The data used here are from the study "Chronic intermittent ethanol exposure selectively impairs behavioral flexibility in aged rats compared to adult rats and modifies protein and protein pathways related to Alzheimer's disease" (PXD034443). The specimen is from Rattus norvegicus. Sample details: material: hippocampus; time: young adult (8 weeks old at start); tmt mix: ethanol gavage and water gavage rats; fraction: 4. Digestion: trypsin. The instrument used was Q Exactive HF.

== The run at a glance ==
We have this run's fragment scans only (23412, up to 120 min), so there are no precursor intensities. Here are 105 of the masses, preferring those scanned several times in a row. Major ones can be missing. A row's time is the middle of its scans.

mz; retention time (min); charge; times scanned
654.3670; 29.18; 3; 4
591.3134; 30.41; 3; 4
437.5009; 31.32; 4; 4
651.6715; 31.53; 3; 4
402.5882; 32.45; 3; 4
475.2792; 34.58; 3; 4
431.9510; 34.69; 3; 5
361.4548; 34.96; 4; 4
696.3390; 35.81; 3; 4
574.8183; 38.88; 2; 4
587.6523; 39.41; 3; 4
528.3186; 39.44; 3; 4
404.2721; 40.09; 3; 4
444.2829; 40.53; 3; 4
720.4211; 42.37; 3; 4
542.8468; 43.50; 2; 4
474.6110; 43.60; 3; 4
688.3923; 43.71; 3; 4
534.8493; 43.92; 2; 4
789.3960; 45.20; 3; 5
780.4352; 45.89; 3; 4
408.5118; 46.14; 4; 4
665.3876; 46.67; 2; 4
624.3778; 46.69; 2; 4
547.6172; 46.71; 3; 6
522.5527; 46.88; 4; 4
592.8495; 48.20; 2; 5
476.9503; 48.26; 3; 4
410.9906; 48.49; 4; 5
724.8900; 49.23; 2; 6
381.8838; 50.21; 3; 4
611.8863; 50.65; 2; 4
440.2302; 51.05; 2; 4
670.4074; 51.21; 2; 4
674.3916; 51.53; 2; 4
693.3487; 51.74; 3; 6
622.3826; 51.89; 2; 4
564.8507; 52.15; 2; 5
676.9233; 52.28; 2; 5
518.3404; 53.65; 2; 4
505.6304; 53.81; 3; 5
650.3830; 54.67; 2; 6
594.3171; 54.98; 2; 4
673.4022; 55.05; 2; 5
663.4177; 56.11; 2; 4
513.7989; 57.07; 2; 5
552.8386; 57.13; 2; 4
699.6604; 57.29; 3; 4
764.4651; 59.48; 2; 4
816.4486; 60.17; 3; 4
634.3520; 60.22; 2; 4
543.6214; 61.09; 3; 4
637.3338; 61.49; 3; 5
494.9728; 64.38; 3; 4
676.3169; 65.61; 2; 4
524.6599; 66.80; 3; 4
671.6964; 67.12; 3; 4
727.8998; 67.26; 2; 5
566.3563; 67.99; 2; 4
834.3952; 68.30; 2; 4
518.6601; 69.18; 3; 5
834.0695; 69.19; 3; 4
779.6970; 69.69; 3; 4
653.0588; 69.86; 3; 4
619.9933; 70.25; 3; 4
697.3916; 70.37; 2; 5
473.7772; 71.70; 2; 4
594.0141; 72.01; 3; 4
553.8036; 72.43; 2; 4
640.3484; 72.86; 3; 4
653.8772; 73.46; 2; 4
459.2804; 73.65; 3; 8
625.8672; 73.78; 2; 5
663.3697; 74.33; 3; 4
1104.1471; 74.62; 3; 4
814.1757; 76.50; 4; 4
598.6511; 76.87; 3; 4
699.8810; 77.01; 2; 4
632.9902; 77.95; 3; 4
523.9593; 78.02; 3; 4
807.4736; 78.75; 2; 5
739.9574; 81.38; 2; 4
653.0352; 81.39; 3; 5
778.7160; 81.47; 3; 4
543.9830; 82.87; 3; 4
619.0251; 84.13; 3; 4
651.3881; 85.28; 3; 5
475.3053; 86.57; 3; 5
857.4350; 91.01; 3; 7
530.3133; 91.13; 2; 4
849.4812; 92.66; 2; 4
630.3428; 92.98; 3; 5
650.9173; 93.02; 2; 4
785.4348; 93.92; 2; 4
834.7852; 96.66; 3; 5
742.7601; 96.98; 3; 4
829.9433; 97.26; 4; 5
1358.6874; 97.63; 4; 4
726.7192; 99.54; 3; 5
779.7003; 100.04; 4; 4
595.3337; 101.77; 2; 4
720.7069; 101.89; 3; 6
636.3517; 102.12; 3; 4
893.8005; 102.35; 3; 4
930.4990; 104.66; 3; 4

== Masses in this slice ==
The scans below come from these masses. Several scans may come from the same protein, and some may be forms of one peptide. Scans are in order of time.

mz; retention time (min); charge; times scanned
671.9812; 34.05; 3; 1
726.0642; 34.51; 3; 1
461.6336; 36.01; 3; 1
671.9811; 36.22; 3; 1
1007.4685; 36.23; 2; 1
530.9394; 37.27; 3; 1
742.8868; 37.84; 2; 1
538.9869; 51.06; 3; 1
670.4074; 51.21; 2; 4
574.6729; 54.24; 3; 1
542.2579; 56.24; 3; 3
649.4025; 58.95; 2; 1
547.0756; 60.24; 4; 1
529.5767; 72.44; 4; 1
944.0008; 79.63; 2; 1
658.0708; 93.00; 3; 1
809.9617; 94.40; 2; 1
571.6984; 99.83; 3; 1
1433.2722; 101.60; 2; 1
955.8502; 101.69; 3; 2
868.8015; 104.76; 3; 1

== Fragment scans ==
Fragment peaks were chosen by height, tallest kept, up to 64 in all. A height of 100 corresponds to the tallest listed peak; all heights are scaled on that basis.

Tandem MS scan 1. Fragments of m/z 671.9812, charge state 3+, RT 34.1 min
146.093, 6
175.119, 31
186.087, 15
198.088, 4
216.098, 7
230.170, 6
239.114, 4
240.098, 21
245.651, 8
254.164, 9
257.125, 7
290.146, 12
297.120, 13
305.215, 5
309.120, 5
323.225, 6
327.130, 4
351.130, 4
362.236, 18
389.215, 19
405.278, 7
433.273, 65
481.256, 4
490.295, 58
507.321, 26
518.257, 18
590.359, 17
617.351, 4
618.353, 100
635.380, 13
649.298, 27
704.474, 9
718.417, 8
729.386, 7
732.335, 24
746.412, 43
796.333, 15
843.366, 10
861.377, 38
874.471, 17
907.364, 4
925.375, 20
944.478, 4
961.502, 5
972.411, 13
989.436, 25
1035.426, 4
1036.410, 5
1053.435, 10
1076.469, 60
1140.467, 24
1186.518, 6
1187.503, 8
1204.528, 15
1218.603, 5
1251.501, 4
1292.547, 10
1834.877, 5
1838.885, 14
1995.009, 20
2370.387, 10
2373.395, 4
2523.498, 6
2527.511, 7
Putative peptide: (tmtpro)-GAGQQQSQEM(ox)MEVDR
ID confidence: 95%
Source protein: Protein phosphatase 1 regulatory subunit 7 (Ppp1r7, Q5HZV9)
Peak identities:
175.119	y1
186.087	GQ internal
198.088	QS-H2O internal
216.098	QS internal
257.125	QQ internal
290.146	y2
305.215	cleaved tag
362.236	b1
389.215	y3
405.278	a2
433.273	b2
490.295	b3
518.257	y4
590.359	a4
618.353	b4
649.298	y5
718.417	a5
729.386	b5-NH3
732.335	y6-CH4SO
746.412	b5
796.333	y6
861.377	y7-CH4SO
874.471	b6
907.364	y7-H2O
925.375	y7
944.478	b7-NH3
961.502	b7
989.436	y8-CH4SO
1035.426	y8-H2O
1036.410	y8-NH3
1053.435	y8
1076.469	y9-CH4SO
1140.467	y9
1204.528	y10-CH4SO
1218.603	b9
1251.501	y10-NH3

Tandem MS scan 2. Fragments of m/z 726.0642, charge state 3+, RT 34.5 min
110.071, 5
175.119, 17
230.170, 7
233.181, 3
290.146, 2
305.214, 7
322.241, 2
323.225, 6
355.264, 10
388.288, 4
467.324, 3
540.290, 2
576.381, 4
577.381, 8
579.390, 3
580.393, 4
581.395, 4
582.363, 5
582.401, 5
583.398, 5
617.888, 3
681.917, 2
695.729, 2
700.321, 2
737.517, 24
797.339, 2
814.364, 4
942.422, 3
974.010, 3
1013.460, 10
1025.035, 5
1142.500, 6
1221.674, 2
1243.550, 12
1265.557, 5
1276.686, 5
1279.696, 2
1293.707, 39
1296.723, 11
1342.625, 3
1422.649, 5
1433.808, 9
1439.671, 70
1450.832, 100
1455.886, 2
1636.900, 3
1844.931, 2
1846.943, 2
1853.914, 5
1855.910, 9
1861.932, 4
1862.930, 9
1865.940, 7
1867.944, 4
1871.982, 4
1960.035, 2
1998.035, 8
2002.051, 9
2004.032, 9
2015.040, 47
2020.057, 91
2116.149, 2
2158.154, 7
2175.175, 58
Putative peptide: (tmtpro)-K(tmtpro)PVTEAQNC(cam)HLDR
ID confidence: 99%
Source protein: Inhibitor of carbonic anhydrase (Inhca, A0ABK0LXQ3)
Peak identities:
110.071	imm. H
175.119	y1
290.146	y2
305.214	cleaved tag
467.324	b3(2+)
540.290	y4
582.363	b5(2+)
617.888	b6(2+)
681.917	b7(2+)
700.321	y5
737.517	b1
797.339	y6-NH3
814.364	y6
942.422	y7
1013.460	y8
1142.500	y9
1243.550	y10
1342.625	y11
1422.649	y12-NH3
1439.671	y12
1636.900	b9

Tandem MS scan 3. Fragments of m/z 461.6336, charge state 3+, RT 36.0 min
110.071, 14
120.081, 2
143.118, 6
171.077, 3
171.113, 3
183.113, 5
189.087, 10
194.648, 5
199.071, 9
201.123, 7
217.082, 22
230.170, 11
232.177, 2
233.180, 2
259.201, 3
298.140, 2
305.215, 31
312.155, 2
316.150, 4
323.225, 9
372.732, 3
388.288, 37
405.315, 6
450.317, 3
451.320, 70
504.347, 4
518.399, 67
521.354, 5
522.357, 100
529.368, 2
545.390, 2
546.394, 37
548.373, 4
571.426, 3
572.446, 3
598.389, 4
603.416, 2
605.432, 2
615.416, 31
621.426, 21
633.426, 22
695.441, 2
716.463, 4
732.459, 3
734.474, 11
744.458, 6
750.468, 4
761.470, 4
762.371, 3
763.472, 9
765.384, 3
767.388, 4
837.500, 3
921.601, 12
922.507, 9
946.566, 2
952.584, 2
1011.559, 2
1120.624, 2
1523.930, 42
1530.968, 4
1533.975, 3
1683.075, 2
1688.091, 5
Putative peptide: K(tmtpro)LSEVAK(tmtpro)
ID confidence: 80%
Close rivals: (tmtpro)-KLSEVAK(tmtpro), probability 10%
Source protein: Omega-amidase NIT2 (Nit2, Q497B0)
Peak identities, taking the likeliest candidate:
143.118	VA-CO internal
171.113	VA internal
183.113	LS-H2O internal
189.087	SE-CO internal
199.071	SE-H2O internal
201.123	LS internal
217.082	SE internal
298.140	SEV-H2O internal
305.215	cleaved tag
316.150	SEV internal
372.732	b4-H2O(2+)
405.315	a1
451.320	y1
504.347	y2-H2O
518.399	a2
522.357	y2
529.368	b2-NH3
546.394	b2
603.416	y3-H2O
605.432	a3
615.416	b3-H2O
621.426	y3
633.426	b3
732.459	y4-H2O
744.458	b4-H2O
750.468	y4
837.500	y5

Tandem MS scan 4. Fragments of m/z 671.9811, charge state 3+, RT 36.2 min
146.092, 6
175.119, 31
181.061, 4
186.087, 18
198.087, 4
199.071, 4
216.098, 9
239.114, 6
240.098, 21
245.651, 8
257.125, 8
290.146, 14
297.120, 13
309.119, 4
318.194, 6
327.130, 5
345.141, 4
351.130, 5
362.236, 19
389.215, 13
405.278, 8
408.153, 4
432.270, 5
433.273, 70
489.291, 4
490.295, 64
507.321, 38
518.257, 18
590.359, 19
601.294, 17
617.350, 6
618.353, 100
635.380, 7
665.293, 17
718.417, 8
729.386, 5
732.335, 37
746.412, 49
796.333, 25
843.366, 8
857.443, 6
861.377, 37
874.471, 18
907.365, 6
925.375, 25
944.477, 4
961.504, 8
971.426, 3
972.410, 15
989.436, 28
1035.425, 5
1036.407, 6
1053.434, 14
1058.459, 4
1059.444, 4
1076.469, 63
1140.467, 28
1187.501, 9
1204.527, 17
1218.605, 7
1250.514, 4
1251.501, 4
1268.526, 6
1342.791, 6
Same precursor as scan 1, but 2 min later. A modification may sit on another residue here, which would move the fragments between the two sites. Shared peaks include scan 1's y1, y2, y3, y4, y6, y7, y8 and y9.
Putative peptide: (tmtpro)-GAGQQQSQEMM(ox)EVDR
ID confidence: 98%
Source protein: Protein phosphatase 1 regulatory subunit 7 (Ppp1r7, Q5HZV9)
Peak identities:
175.119	y1
186.087	GQ internal
198.087	QS-H2O internal
216.098	QS internal
257.125	QQ internal
290.146	y2
327.130	SQE-H2O internal
345.141	SQE internal
362.236	b1
389.215	y3
405.278	a2
433.273	b2
490.295	b3
518.257	y4
590.359	a4
601.294	y5-CH4SO
618.353	b4
665.293	y5
718.417	a5
729.386	b5-NH3
732.335	y6-CH4SO
746.412	b5
796.333	y6
857.443	b6-NH3
861.377	y7-CH4SO
874.471	b6
907.365	y7-H2O
925.375	y7
944.477	b7-NH3
961.504	b7
989.436	y8-CH4SO
1035.425	y8-H2O
1036.407	y8-NH3
1053.434	y8
1076.469	y9-CH4SO
1140.467	y9
1204.527	y10-CH4SO
1218.605	b9
1250.514	y10-H2O
1251.501	y10-NH3
1268.526	y10

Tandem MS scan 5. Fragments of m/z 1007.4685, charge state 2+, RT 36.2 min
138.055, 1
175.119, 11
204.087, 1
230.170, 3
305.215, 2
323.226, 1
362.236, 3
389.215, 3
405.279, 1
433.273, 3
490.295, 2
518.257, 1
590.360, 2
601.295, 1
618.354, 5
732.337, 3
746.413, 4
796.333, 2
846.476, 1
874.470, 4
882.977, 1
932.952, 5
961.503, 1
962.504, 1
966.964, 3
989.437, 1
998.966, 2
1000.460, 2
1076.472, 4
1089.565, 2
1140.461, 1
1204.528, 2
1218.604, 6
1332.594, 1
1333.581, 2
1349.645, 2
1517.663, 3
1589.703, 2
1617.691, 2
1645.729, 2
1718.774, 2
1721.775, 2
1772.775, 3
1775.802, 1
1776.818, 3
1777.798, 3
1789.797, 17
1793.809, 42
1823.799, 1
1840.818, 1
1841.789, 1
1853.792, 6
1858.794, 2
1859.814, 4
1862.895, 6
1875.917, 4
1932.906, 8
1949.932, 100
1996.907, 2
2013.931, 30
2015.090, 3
Same neutral mass as scan 1, in a different charge state, but 2 min later. A modification may sit on another residue here, which would move the fragments between the two sites. Recurring here: scan 1's b6, b7, b9, y1, y3, y4, y6 and y9.
Putative peptide: (tmtpro)-GAGQQQSQEMM(ox)EVDR
ID confidence: 95%
Close rivals: (tmtpro)-GAGQQQSQEM(ox)MEVDR, probability 5%
Source protein: Protein phosphatase 1 regulatory subunit 7 (Ppp1r7, Q5HZV9)
Peak identities, taking the likeliest candidate:
175.119	y1
305.215	cleaved tag
362.236	b1
389.215	y3
405.279	a2
433.273	b2
490.295	b3
518.257	y4
590.360	a4
601.295	y5-CH4SO
618.354	b4
732.337	y6-CH4SO
746.413	b5
796.333	y6
846.476	a6
874.470	b6
961.503	b7
962.504	b7 iso1
989.437	y8-CH4SO
1076.472	y9-CH4SO
1089.565	b8
1140.461	y9
1204.528	y10-CH4SO
1218.604	b9
1332.594	y11-CH4SO
1349.645	b10
1517.663	y13-CH4SO
2013.931	prec

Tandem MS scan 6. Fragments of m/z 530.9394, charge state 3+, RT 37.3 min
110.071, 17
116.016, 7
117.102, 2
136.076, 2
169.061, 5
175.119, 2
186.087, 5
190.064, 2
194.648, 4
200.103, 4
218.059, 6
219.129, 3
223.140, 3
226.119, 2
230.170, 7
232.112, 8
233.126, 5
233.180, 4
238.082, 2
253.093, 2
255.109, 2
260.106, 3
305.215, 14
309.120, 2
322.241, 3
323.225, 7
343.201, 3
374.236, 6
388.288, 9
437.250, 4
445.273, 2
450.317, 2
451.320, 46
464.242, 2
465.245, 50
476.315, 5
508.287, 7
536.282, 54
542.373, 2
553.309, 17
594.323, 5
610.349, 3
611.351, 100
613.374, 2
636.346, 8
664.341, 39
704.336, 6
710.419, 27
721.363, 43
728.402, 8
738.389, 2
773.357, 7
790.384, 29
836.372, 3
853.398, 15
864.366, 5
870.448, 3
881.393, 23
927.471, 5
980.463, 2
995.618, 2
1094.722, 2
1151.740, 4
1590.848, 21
Putative peptide: (tmtpro)-C(cam)AQGC(cam)VC(cam)K(tmtpro)
ID confidence: 99%
Source protein: Metallothionein-1 (Mt1, P02803)
Peak identities:
186.087	QG internal
190.064	GC(cam)-CO internal
200.103	AQ internal
218.059	GC(cam) internal
232.112	C(cam)V-CO internal
260.106	C(cam)V internal
305.215	cleaved tag
437.250	a1
451.320	y1
464.242	y5(2+)
465.245	b1
508.287	a2
536.282	b2
594.323	y2-NH3
611.351	y2
636.346	a3
664.341	b3
704.336	b4-NH3
710.419	y3
721.363	b4
853.398	a5
864.366	b5-NH3
870.448	y4
881.393	b5
927.471	y5
980.463	b6

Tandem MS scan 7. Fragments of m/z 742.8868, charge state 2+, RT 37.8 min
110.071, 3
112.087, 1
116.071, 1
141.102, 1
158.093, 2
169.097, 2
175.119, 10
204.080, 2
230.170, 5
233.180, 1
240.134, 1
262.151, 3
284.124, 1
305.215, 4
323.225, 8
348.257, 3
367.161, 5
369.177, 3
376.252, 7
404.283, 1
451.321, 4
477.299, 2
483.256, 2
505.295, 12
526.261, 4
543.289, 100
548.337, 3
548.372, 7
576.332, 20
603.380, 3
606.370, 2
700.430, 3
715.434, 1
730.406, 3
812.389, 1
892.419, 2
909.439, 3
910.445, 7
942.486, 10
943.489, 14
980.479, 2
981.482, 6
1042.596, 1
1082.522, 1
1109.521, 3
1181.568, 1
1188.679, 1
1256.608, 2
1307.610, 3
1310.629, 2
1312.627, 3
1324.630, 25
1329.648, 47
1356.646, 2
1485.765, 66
Putative peptide: (tmtpro)-AEAPGPDPAAER
ID confidence: 99%
Source protein: Anoctamin (Ano8, A0A8I6GCQ3)
Peak identities:
112.087	imm. R-NH3
141.102	AP-CO internal
158.093	y1-NH3
169.097	AP internal
175.119	y1
240.134	PAA internal
284.124	DPA internal
305.215	cleaved tag
348.257	a1
367.161	PGPD internal
369.177	PAAE internal
376.252	b1
477.299	a2
505.295	b2
526.261	y5-NH3
543.289	y5
548.337	a3
576.332	b3
730.406	b5
812.389	y8
892.419	y9-NH3
909.439	y9
942.486	b7
980.479	y10
1109.521	y11

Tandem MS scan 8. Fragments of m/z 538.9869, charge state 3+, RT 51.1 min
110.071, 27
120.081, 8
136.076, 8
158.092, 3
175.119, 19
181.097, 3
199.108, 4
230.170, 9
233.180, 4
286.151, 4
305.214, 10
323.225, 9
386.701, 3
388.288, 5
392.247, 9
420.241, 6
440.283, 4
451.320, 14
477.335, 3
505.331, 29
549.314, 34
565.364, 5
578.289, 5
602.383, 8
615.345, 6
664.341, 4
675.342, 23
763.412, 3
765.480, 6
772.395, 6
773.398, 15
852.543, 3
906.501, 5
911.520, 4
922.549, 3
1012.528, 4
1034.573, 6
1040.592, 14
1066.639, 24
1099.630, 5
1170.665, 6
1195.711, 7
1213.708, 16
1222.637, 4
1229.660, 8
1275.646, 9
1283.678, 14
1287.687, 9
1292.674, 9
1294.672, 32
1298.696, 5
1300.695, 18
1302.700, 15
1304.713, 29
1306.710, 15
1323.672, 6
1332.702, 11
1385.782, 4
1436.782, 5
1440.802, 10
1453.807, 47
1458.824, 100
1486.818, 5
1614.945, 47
Putative peptide: (tmtpro)-DK(tmtpro)VDFVQR
ID confidence: 99%
Source protein: Inhibitor of carbonic anhydrase (Inhca, A0ABK0LXQ3)
Peak identities:
120.081	imm. F
158.092	y1-NH3
175.119	y1
286.151	y2-NH3
305.214	cleaved tag
392.247	a1
420.241	b1
549.314	y4
664.341	y5
763.412	y6
852.543	b2
1066.639	b4
1195.711	y7
1213.708	b5
1614.945	prec

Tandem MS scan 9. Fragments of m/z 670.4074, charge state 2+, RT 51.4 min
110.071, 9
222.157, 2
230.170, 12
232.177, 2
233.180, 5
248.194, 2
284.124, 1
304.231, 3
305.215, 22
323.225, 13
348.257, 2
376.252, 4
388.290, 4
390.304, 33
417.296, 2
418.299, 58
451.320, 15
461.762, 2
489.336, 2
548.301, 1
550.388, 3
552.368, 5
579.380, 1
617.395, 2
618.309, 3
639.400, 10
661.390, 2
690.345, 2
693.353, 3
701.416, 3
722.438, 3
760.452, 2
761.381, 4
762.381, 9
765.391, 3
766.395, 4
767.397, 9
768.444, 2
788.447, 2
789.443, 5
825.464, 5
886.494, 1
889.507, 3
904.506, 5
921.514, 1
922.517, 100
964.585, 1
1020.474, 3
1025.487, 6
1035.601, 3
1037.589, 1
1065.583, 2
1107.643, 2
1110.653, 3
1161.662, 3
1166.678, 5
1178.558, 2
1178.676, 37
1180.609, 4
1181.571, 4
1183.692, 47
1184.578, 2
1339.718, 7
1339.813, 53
Putative peptide: (tmtpro)-IPGESTK(tmtpro)
ID confidence: 95%
Source protein: Omega-amidase NIT2 (Nit2, Q497B0)
Peak identities:
284.124	PGE internal
305.215	cleaved tag
390.304	a1
418.299	b1
451.320	y1
461.762	y6(2+)
552.368	y2
639.400	y3
701.416	b4
760.452	a5
768.444	y4
788.447	b5
825.464	y5
904.506	y6-H2O
922.517	y6
1339.813	prec

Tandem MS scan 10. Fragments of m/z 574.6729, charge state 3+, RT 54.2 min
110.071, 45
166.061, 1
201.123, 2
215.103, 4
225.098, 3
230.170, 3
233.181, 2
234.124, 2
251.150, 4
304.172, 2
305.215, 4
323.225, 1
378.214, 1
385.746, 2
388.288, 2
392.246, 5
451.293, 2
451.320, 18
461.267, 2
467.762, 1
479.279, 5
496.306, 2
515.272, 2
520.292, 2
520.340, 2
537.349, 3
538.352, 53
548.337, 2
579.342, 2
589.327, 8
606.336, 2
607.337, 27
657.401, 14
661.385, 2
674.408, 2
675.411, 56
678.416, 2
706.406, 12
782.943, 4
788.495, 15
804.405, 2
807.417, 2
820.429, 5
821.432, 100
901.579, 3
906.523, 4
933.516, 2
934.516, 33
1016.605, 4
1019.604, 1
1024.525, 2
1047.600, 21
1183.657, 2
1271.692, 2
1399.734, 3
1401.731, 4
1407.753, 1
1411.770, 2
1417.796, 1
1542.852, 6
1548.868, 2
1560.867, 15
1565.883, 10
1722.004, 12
Putative peptide: (tmtpro)-SSQVDILHSK(tmtpro)
ID confidence: 99%
Source protein: Ermin (Ermn, Q5RJL0)
Peak identities:
110.071	imm. H
215.103	VD internal
225.098	HS internal
251.150	LH internal
305.215	cleaved tag
385.746	y4-H2O(2+)
392.246	b1
451.293	y5(2+)
451.320	y1
461.267	b2-H2O
479.279	b2
520.340	y2-H2O
538.352	y2
579.342	a3
589.327	b3-H2O
607.337	b3
657.401	y3-H2O
675.411	y3
706.406	b4
788.495	y4
804.405	b5-NH3
821.432	b5
901.579	y5
906.523	a6
934.516	b6
1016.605	y6
1019.604	a7
1047.600	b7
1271.692	b9
1722.004	prec

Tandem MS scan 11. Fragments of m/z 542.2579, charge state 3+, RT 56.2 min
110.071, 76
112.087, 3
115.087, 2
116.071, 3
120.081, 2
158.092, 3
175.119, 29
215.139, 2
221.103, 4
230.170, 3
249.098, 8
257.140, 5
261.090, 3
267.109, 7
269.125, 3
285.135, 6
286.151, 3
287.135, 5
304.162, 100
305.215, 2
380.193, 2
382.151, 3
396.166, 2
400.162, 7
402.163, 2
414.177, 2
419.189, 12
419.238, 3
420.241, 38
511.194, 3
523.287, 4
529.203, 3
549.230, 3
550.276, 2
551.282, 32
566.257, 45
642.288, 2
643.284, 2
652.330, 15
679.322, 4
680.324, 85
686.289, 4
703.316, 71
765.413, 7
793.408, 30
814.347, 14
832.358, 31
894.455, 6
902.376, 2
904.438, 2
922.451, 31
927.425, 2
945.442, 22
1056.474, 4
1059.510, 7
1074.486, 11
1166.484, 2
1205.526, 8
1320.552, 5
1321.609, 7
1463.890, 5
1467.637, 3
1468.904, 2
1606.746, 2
Putative peptide: (tmtpro)-DMELEHFDER
ID confidence: 99%
Source protein: Serine/threonine-protein kinase DCLK1 (Dclk1, A0A8I5ZWQ8)
Peak identities:
110.071	imm. H
112.087	imm. R-NH3
120.081	imm. F
158.092	y1-NH3
175.119	y1
249.098	EH-H2O internal
257.140	HF-CO internal
261.090	ME internal
267.109	EH internal
285.135	HF internal
286.151	y2-H2O
287.135	y2-NH3
304.162	y2
305.215	cleaved tag
380.193	LEH internal
396.166	EHF-H2O internal
400.162	HFD internal
402.163	y3-NH3
414.177	EHF internal
419.189	y3
420.241	b1
523.287	a2
529.203	EHFD internal
549.230	y4-NH3
551.282	b2
566.257	y4
652.330	a3
680.324	b3
686.289	y5-NH3
703.316	y5
765.413	a4
793.408	b4
814.347	y6-H2O
832.358	y6
894.455	a5
904.438	b5-H2O
922.451	b5
927.425	y7-H2O
945.442	y7
1056.474	y8-H2O
1059.510	b6
1074.486	y8
1205.526	y9
1321.609	b8

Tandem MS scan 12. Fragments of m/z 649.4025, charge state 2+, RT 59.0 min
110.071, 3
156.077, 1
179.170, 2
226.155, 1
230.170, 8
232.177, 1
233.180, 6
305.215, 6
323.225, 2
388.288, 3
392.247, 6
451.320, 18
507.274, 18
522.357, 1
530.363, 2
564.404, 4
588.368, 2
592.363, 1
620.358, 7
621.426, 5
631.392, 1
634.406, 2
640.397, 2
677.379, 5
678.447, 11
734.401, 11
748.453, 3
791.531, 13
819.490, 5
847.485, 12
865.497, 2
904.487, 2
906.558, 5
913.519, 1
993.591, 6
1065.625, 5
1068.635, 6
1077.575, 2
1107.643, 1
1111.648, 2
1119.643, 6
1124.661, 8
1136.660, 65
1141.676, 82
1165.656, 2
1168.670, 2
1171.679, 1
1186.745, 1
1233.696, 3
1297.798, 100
Putative peptide: (tmtpro)-SDLGGIK(tmtpro)
ID confidence: 99%
Source protein: Cathepsin D (Ctsd, P24268)
Peak identities:
305.215	cleaved tag
392.247	b1
451.320	y1
507.274	b2
564.404	y2
592.363	a3
620.358	b3
621.426	y3
640.397	prec-H2O(2+)
677.379	b4
678.447	y4
734.401	b5
791.531	y5
819.490	a6
847.485	b6
906.558	y6
1297.798	prec

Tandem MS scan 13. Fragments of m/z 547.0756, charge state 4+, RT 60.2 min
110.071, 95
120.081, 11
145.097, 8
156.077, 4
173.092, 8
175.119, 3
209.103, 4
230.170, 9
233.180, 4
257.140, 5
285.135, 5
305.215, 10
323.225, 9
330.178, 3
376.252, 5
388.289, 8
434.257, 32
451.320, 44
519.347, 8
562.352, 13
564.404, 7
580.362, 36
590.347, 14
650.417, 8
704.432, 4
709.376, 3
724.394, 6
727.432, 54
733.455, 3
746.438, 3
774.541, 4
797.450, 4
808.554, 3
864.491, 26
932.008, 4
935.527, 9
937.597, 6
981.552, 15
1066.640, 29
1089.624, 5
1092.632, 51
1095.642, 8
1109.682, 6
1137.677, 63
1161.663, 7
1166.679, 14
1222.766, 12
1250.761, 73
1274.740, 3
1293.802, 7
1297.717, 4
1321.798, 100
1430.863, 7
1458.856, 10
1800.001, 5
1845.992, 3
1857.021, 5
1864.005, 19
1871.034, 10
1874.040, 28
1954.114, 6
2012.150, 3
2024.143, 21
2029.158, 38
Putative peptide: (tmtpro)-AK(tmtpro)EEALAHFEK(tmtpro)
ID confidence: 99%
Source protein: RING-type E3 ubiquitin transferase (Trim36, F1LY63)
Peak identities:
110.071	imm. H
120.081	imm. F
209.103	AH internal
257.140	HF-CO internal
285.135	HF internal
305.215	cleaved tag
376.252	b1
451.320	y1
562.352	y2-H2O
580.362	y2
727.432	y3
808.554	b2
864.491	y4
935.527	y5
937.597	b3
1066.640	b4
1109.682	a5
1137.677	b5
1222.766	a6
1250.761	b6
1293.802	a7
1321.798	b7
1430.863	a8
1458.856	b8

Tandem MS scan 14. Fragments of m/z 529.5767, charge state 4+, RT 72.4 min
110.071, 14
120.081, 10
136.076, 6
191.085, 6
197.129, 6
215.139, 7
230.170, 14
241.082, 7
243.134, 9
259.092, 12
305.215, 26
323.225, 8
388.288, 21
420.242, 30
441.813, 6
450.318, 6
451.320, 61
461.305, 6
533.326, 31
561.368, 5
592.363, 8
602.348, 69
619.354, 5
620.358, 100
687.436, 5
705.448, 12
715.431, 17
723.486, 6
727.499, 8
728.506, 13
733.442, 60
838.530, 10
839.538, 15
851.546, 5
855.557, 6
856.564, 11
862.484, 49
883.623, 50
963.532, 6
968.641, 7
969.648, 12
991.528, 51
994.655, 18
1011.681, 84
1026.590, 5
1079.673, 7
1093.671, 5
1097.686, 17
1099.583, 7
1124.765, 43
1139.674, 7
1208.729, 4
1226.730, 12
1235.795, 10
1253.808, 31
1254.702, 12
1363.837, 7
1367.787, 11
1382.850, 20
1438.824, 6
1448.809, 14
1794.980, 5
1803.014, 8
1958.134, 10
Putative peptide: (tmtpro)-DLSLEEIQK(tmtpro)K(tmtpro)
ID confidence: 99%
Source protein: Stathmin (Stmn1, P13668) (or a close relative)
Peak identities:
215.139	LE-CO internal
241.082	EE-H2O internal
243.134	LE internal
259.092	EE internal
305.215	cleaved tag
420.242	b1
451.320	y1
533.326	b2
561.368	QK(tmtpro) internal
592.363	a3
602.348	b3-H2O
620.358	b3
705.448	a4
715.431	b4-H2O
733.442	b4
862.484	b5
883.623	y2
963.532	a6
991.528	b6
994.655	y3-NH3
1011.681	y3
1124.765	y4
1235.795	y5-H2O
1253.808	y5
1382.850	y6

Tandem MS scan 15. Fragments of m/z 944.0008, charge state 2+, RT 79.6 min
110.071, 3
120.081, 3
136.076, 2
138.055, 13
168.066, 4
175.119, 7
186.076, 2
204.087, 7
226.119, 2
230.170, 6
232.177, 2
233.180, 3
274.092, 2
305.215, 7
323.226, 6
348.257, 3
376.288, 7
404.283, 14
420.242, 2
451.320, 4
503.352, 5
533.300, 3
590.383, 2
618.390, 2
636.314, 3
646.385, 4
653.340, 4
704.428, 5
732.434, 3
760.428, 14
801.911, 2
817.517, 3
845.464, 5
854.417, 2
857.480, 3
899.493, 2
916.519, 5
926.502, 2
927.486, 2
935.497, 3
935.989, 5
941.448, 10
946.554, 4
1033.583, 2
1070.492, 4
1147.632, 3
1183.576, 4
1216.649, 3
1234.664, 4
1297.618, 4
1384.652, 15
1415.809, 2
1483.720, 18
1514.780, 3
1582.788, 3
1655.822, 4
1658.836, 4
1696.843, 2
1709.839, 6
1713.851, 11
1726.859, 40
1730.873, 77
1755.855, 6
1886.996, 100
Putative peptide: (tmtpro)-VVSNLESNSPYAFR
ID confidence: 99%
Source protein: RING-type E3 ubiquitin transferase (Trim36, F1LY63)
Peak identities:
120.081	imm. F
136.076	imm. Y
175.119	y1
305.215	cleaved tag
376.288	a1
404.283	b1
503.352	b2
590.383	b3
636.314	y5-NH3
653.340	y5
704.428	b4
817.517	b5
854.417	y7
935.497	prec-NH3(2+)
941.448	y8
946.554	b6
1033.583	b7
1070.492	y9
1147.632	b8
1183.576	y10
1216.649	b9-H2O
1234.664	b9
1297.618	y11
1384.652	y12
1483.720	y13
1886.996	prec

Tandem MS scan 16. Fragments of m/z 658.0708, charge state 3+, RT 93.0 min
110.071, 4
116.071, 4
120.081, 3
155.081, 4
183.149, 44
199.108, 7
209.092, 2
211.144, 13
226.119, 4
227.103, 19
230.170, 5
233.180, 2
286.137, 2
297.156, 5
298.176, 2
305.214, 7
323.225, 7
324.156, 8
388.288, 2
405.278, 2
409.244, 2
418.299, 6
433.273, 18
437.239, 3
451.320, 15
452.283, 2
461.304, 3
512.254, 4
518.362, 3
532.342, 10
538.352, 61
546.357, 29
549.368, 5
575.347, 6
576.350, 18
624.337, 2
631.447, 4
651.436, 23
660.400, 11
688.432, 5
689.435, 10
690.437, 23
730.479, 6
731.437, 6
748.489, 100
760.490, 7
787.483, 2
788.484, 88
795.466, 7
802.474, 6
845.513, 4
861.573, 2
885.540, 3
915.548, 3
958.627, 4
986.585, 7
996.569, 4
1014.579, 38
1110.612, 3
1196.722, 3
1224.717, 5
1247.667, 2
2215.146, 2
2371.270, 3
Putative peptide: (tmtpro)-QLLEPEPIPLSK(tmtpro)
ID confidence: 99%
Source protein: Oxysterol-binding protein (Osbpl6, A6HMH4)
Peak identities:
183.149	PI-CO internal
199.108	EP-CO internal
209.092	EP-H2O internal
211.144	PI internal
227.103	EP internal
298.176	PLS internal
305.214	cleaved tag
324.156	PEP internal
405.278	a1
433.273	b1
437.239	PEPI internal
451.320	y1
518.362	a2
538.352	y2
546.357	b2
631.447	a3
651.436	y3
730.479	y4-H2O
748.489	y4
760.490	a4
788.484	b4
861.573	y5
885.540	b5
958.627	y6
986.585	a6
996.569	b6-H2O
1014.579	b6
1196.722	a8
1224.717	b8

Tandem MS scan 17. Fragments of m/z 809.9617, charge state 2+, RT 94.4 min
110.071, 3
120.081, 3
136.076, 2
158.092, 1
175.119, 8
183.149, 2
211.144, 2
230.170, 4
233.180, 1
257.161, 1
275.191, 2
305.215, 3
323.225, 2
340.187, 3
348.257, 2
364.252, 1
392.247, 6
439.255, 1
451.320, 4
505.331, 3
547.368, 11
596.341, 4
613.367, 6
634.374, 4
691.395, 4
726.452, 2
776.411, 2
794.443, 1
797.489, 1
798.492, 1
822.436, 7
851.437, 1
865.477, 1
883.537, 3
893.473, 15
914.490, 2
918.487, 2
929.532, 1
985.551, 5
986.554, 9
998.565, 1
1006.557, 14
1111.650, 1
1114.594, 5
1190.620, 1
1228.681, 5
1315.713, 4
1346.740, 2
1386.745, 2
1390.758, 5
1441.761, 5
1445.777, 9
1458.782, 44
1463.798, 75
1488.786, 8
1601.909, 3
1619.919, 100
Putative peptide: (tmtpro)-SLEGMALPLEVR
ID confidence: 99%
Source protein: Disco-interacting protein 2 homolog C (Dip2c, D3ZZB0)
Peak identities:
158.092	y1-NH3
175.119	y1
257.161	y2-NH3
305.215	cleaved tag
340.187	PLE internal
364.252	a1
392.247	b1
439.255	PLEV internal
505.331	b2
596.341	y5-NH3
613.367	y5
634.374	b3
691.395	b4
726.452	y6
794.443	a5
797.489	y7
822.436	b5
865.477	a6
893.473	b6
985.551	y9
1006.557	b7
1114.594	y10

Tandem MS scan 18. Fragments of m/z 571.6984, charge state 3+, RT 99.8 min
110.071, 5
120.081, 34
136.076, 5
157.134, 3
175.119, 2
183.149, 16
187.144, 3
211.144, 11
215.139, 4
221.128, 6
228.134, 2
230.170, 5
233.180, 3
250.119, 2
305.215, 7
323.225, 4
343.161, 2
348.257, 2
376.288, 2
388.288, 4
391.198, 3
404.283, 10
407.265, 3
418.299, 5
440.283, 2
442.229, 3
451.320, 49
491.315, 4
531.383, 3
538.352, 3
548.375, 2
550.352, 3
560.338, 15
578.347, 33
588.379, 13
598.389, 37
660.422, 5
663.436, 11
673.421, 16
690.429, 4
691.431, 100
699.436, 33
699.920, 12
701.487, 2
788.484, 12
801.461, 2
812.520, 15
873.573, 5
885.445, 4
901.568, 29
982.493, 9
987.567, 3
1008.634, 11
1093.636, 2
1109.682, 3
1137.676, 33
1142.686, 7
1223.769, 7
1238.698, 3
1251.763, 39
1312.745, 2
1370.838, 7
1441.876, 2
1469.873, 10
Putative peptide: (tmtpro)-VSSLPIITFK(tmtpro)
ID confidence: 99%
Source protein: Cathepsin D (Ctsd, P24268)
Peak identities:
120.081	imm. F
183.149	LP-CO internal
187.144	IT-CO internal
211.144	LP internal
215.139	IT internal
305.215	cleaved tag
376.288	a1
404.283	b1
451.320	y1
491.315	b2
550.352	a3
560.338	b3-H2O
578.347	b3
598.389	y2
663.436	a4
673.421	b4-H2O
691.431	b4
699.436	y3
788.484	b5
812.520	y4
873.573	a6
901.568	b6

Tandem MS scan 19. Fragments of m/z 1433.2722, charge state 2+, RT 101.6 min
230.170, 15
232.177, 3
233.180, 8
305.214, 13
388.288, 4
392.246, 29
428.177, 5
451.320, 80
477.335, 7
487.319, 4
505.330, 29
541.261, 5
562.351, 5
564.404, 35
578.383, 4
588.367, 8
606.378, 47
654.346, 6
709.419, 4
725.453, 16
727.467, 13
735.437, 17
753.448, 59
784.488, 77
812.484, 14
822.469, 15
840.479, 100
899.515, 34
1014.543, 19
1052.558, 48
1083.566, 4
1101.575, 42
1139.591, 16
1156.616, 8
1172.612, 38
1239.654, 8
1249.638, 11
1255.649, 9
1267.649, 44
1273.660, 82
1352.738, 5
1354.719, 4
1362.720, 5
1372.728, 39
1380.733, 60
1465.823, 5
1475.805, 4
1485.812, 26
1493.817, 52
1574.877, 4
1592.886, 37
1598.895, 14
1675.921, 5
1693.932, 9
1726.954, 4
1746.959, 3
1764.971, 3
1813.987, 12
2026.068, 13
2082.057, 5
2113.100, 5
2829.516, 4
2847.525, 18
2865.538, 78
Putative peptide: (tmtpro)-SLTFSPDSQLLVTASDDGYIK(tmtpro)
ID confidence: 99%
Source protein: Superkiller complex protein 8 (Skic8, Q4V7A0)
Peak identities:
305.214	cleaved tag
392.246	b1
428.177	PDSQ internal
451.320	y1
477.335	a2
487.319	b2-H2O
505.330	b2
541.261	PDSQL internal
564.404	y2
578.383	a3
588.367	b3-H2O
606.378	b3
654.346	PDSQLL internal
725.453	a4
727.467	y3
735.437	b4-H2O
753.448	b4
784.488	y4
812.484	a5
822.469	b5-H2O
840.479	b5
899.515	y5
1014.543	y6
1052.558	b7
1083.566	y7-H2O
1101.575	y7
1139.591	b8
1172.612	y8
1239.654	a9
1249.638	b9-H2O
1255.649	y9-H2O
1267.649	b9
1273.660	y9
1352.738	a10
1354.719	y10-H2O
1362.720	b10-H2O
1372.728	y10
1380.733	b10
1465.823	a11
1475.805	b11-H2O
1485.812	y11
1493.817	b11
1574.877	b12-H2O
1592.886	b12
1598.895	y12
1675.921	b13-H2O
1693.932	b13
1726.954	y13
1746.959	b14-H2O
1764.971	b14
1813.987	y14
2026.068	y16
2082.057	b17
2113.100	y17
2865.538	prec

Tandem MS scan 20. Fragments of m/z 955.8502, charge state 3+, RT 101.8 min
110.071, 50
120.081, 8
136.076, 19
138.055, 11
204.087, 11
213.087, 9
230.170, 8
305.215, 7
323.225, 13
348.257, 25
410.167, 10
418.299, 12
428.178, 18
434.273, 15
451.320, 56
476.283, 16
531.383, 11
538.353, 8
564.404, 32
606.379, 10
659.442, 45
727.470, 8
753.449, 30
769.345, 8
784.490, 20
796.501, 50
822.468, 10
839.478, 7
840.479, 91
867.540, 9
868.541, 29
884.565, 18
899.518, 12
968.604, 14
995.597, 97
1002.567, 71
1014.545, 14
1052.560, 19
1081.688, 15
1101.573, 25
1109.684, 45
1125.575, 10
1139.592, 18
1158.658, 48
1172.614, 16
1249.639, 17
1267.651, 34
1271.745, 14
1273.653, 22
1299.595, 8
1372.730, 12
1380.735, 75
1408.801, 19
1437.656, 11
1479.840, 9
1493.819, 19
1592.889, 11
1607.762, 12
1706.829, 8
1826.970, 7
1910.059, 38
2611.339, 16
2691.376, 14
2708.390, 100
The same neutral mass as scan 19, at another charge and at about the same time. The peaks in common include that scan's y3, y4, y5, y6, y7, y8, y9 and y10.
Putative peptide: (tmtpro)-SLTFSPDSQLLVTASDDGYIK(tmtpro)
ID confidence: 99%
Source protein: Superkiller complex protein 8 (Skic8, Q4V7A0)
Peak identities:
120.081	imm. F
136.076	imm. Y
305.215	cleaved tag
428.178	PDSQ internal
451.320	y1
564.404	y2
606.379	b3
727.470	y3
753.449	b4
784.490	y4
822.468	b5-H2O
840.479	b5
899.518	y5
1014.545	y6
1052.560	b7
1101.573	y7
1139.592	b8
1172.614	y8
1249.639	b9-H2O
1267.651	b9
1273.653	y9
1372.730	y10
1380.735	b10
1493.819	b11
1592.889	b12

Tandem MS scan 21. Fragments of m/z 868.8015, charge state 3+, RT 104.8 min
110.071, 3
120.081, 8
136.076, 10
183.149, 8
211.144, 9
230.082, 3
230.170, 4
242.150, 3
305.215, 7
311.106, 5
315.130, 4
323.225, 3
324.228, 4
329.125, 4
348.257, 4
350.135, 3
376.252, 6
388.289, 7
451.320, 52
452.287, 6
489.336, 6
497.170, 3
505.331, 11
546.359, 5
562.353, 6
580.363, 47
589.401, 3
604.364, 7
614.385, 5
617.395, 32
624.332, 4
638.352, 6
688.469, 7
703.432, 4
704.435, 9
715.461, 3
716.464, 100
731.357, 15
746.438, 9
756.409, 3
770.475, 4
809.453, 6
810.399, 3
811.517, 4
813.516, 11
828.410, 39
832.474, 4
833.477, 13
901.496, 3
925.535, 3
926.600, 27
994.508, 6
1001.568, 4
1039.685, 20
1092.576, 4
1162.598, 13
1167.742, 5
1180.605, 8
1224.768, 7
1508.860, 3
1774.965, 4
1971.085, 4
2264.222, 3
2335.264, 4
Putative peptide: (tmtpro)-AIGAVPLIQGEYM(ox)IPC(triox)EK(tmtpro)
ID confidence: 90%
Source protein: Cathepsin D (Ctsd, P24268)
Peak identities:
136.076	imm. Y
183.149	PL-CO internal
211.144	PL internal
242.150	IQ internal
305.215	cleaved tag
311.106	YM(ox) internal
315.130	QGE internal
324.228	PLI internal
348.257	a1
350.135	GEY internal
376.252	b1
451.320	y1
452.287	PLIQ internal
489.336	b2
497.170	GEYM(ox) internal
546.359	b3
562.353	y2-H2O
580.363	y2
589.401	a4
617.395	b4
638.352	PLIQGE internal
688.469	a5
716.464	b5
731.357	y3
810.399	y4-H2O
813.516	b6
828.410	y4
926.600	b7
994.508	y14(2+)
1039.685	b8
1167.742	b9
1224.768	b10

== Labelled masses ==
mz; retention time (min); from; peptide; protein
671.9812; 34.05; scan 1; (tmtpro)-GAGQQQSQEM(ox)MEVDR; Ppp1r7
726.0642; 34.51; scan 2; (tmtpro)-K(tmtpro)PVTEAQNC(cam)HLDR; Inhca
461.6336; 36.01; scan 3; K(tmtpro)LSEVAK(tmtpro) (site uncertain); Nit2
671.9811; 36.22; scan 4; (tmtpro)-GAGQQQSQEMM(ox)EVDR; Ppp1r7
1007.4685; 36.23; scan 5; (tmtpro)-GAGQQQSQEMM(ox)EVDR (site uncertain); Ppp1r7
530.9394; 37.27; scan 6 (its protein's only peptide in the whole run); (tmtpro)-C(cam)AQGC(cam)VC(cam)K(tmtpro); Mt1 (rests on one peptide)
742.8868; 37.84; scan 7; (tmtpro)-AEAPGPDPAAER; Ano8
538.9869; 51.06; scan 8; (tmtpro)-DK(tmtpro)VDFVQR; Inhca
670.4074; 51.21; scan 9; (tmtpro)-IPGESTK(tmtpro); Nit2
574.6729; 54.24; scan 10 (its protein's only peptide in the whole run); (tmtpro)-SSQVDILHSK(tmtpro); Ermn (rests on one peptide)
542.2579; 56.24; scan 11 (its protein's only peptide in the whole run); (tmtpro)-DMELEHFDER; Dclk1 (rests on one peptide)
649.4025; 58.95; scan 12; (tmtpro)-SDLGGIK(tmtpro); Ctsd
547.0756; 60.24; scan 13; (tmtpro)-AK(tmtpro)EEALAHFEK(tmtpro); Trim36
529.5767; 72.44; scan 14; (tmtpro)-DLSLEEIQK(tmtpro)K(tmtpro); Stmn1 (or a close relative)
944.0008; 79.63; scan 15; (tmtpro)-VVSNLESNSPYAFR; Trim36
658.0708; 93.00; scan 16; (tmtpro)-QLLEPEPIPLSK(tmtpro); Osbpl6
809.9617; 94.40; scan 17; (tmtpro)-SLEGMALPLEVR; Dip2c
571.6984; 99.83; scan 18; (tmtpro)-VSSLPIITFK(tmtpro); Ctsd
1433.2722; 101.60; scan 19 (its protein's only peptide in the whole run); (tmtpro)-SLTFSPDSQLLVTASDDGYIK(tmtpro); Skic8 (rests on one peptide)
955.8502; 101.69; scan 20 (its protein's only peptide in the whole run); (tmtpro)-SLTFSPDSQLLVTASDDGYIK(tmtpro); Skic8 (rests on one peptide)
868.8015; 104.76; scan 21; (tmtpro)-AIGAVPLIQGEYM(ox)IPC(triox)EK(tmtpro); Ctsd

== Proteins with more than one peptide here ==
- Scans 2 and 8: 2 peptides of Inhibitor of carbonic anhydrase (Inhca, A0ABK0LXQ3). These scans cover residues 699-711 and 722-729 of its 808 residues.
- Scans 3 and 9: 2 peptides of Omega-amidase NIT2 (Nit2, Q497B0). These scans cover residues 61-74 of its 276 residues.
- Scans 12, 18 and 21: 3 peptides of Cathepsin D (Ctsd, P24268). These scans cover residues 162-168 and 309-336 of its 407 residues.
- Scans 13 and 15: 2 peptides of RING-type E3 ubiquitin transferase (Trim36, F1LY63). These scans cover residues 295-305 and 475-488 of its 729 residues.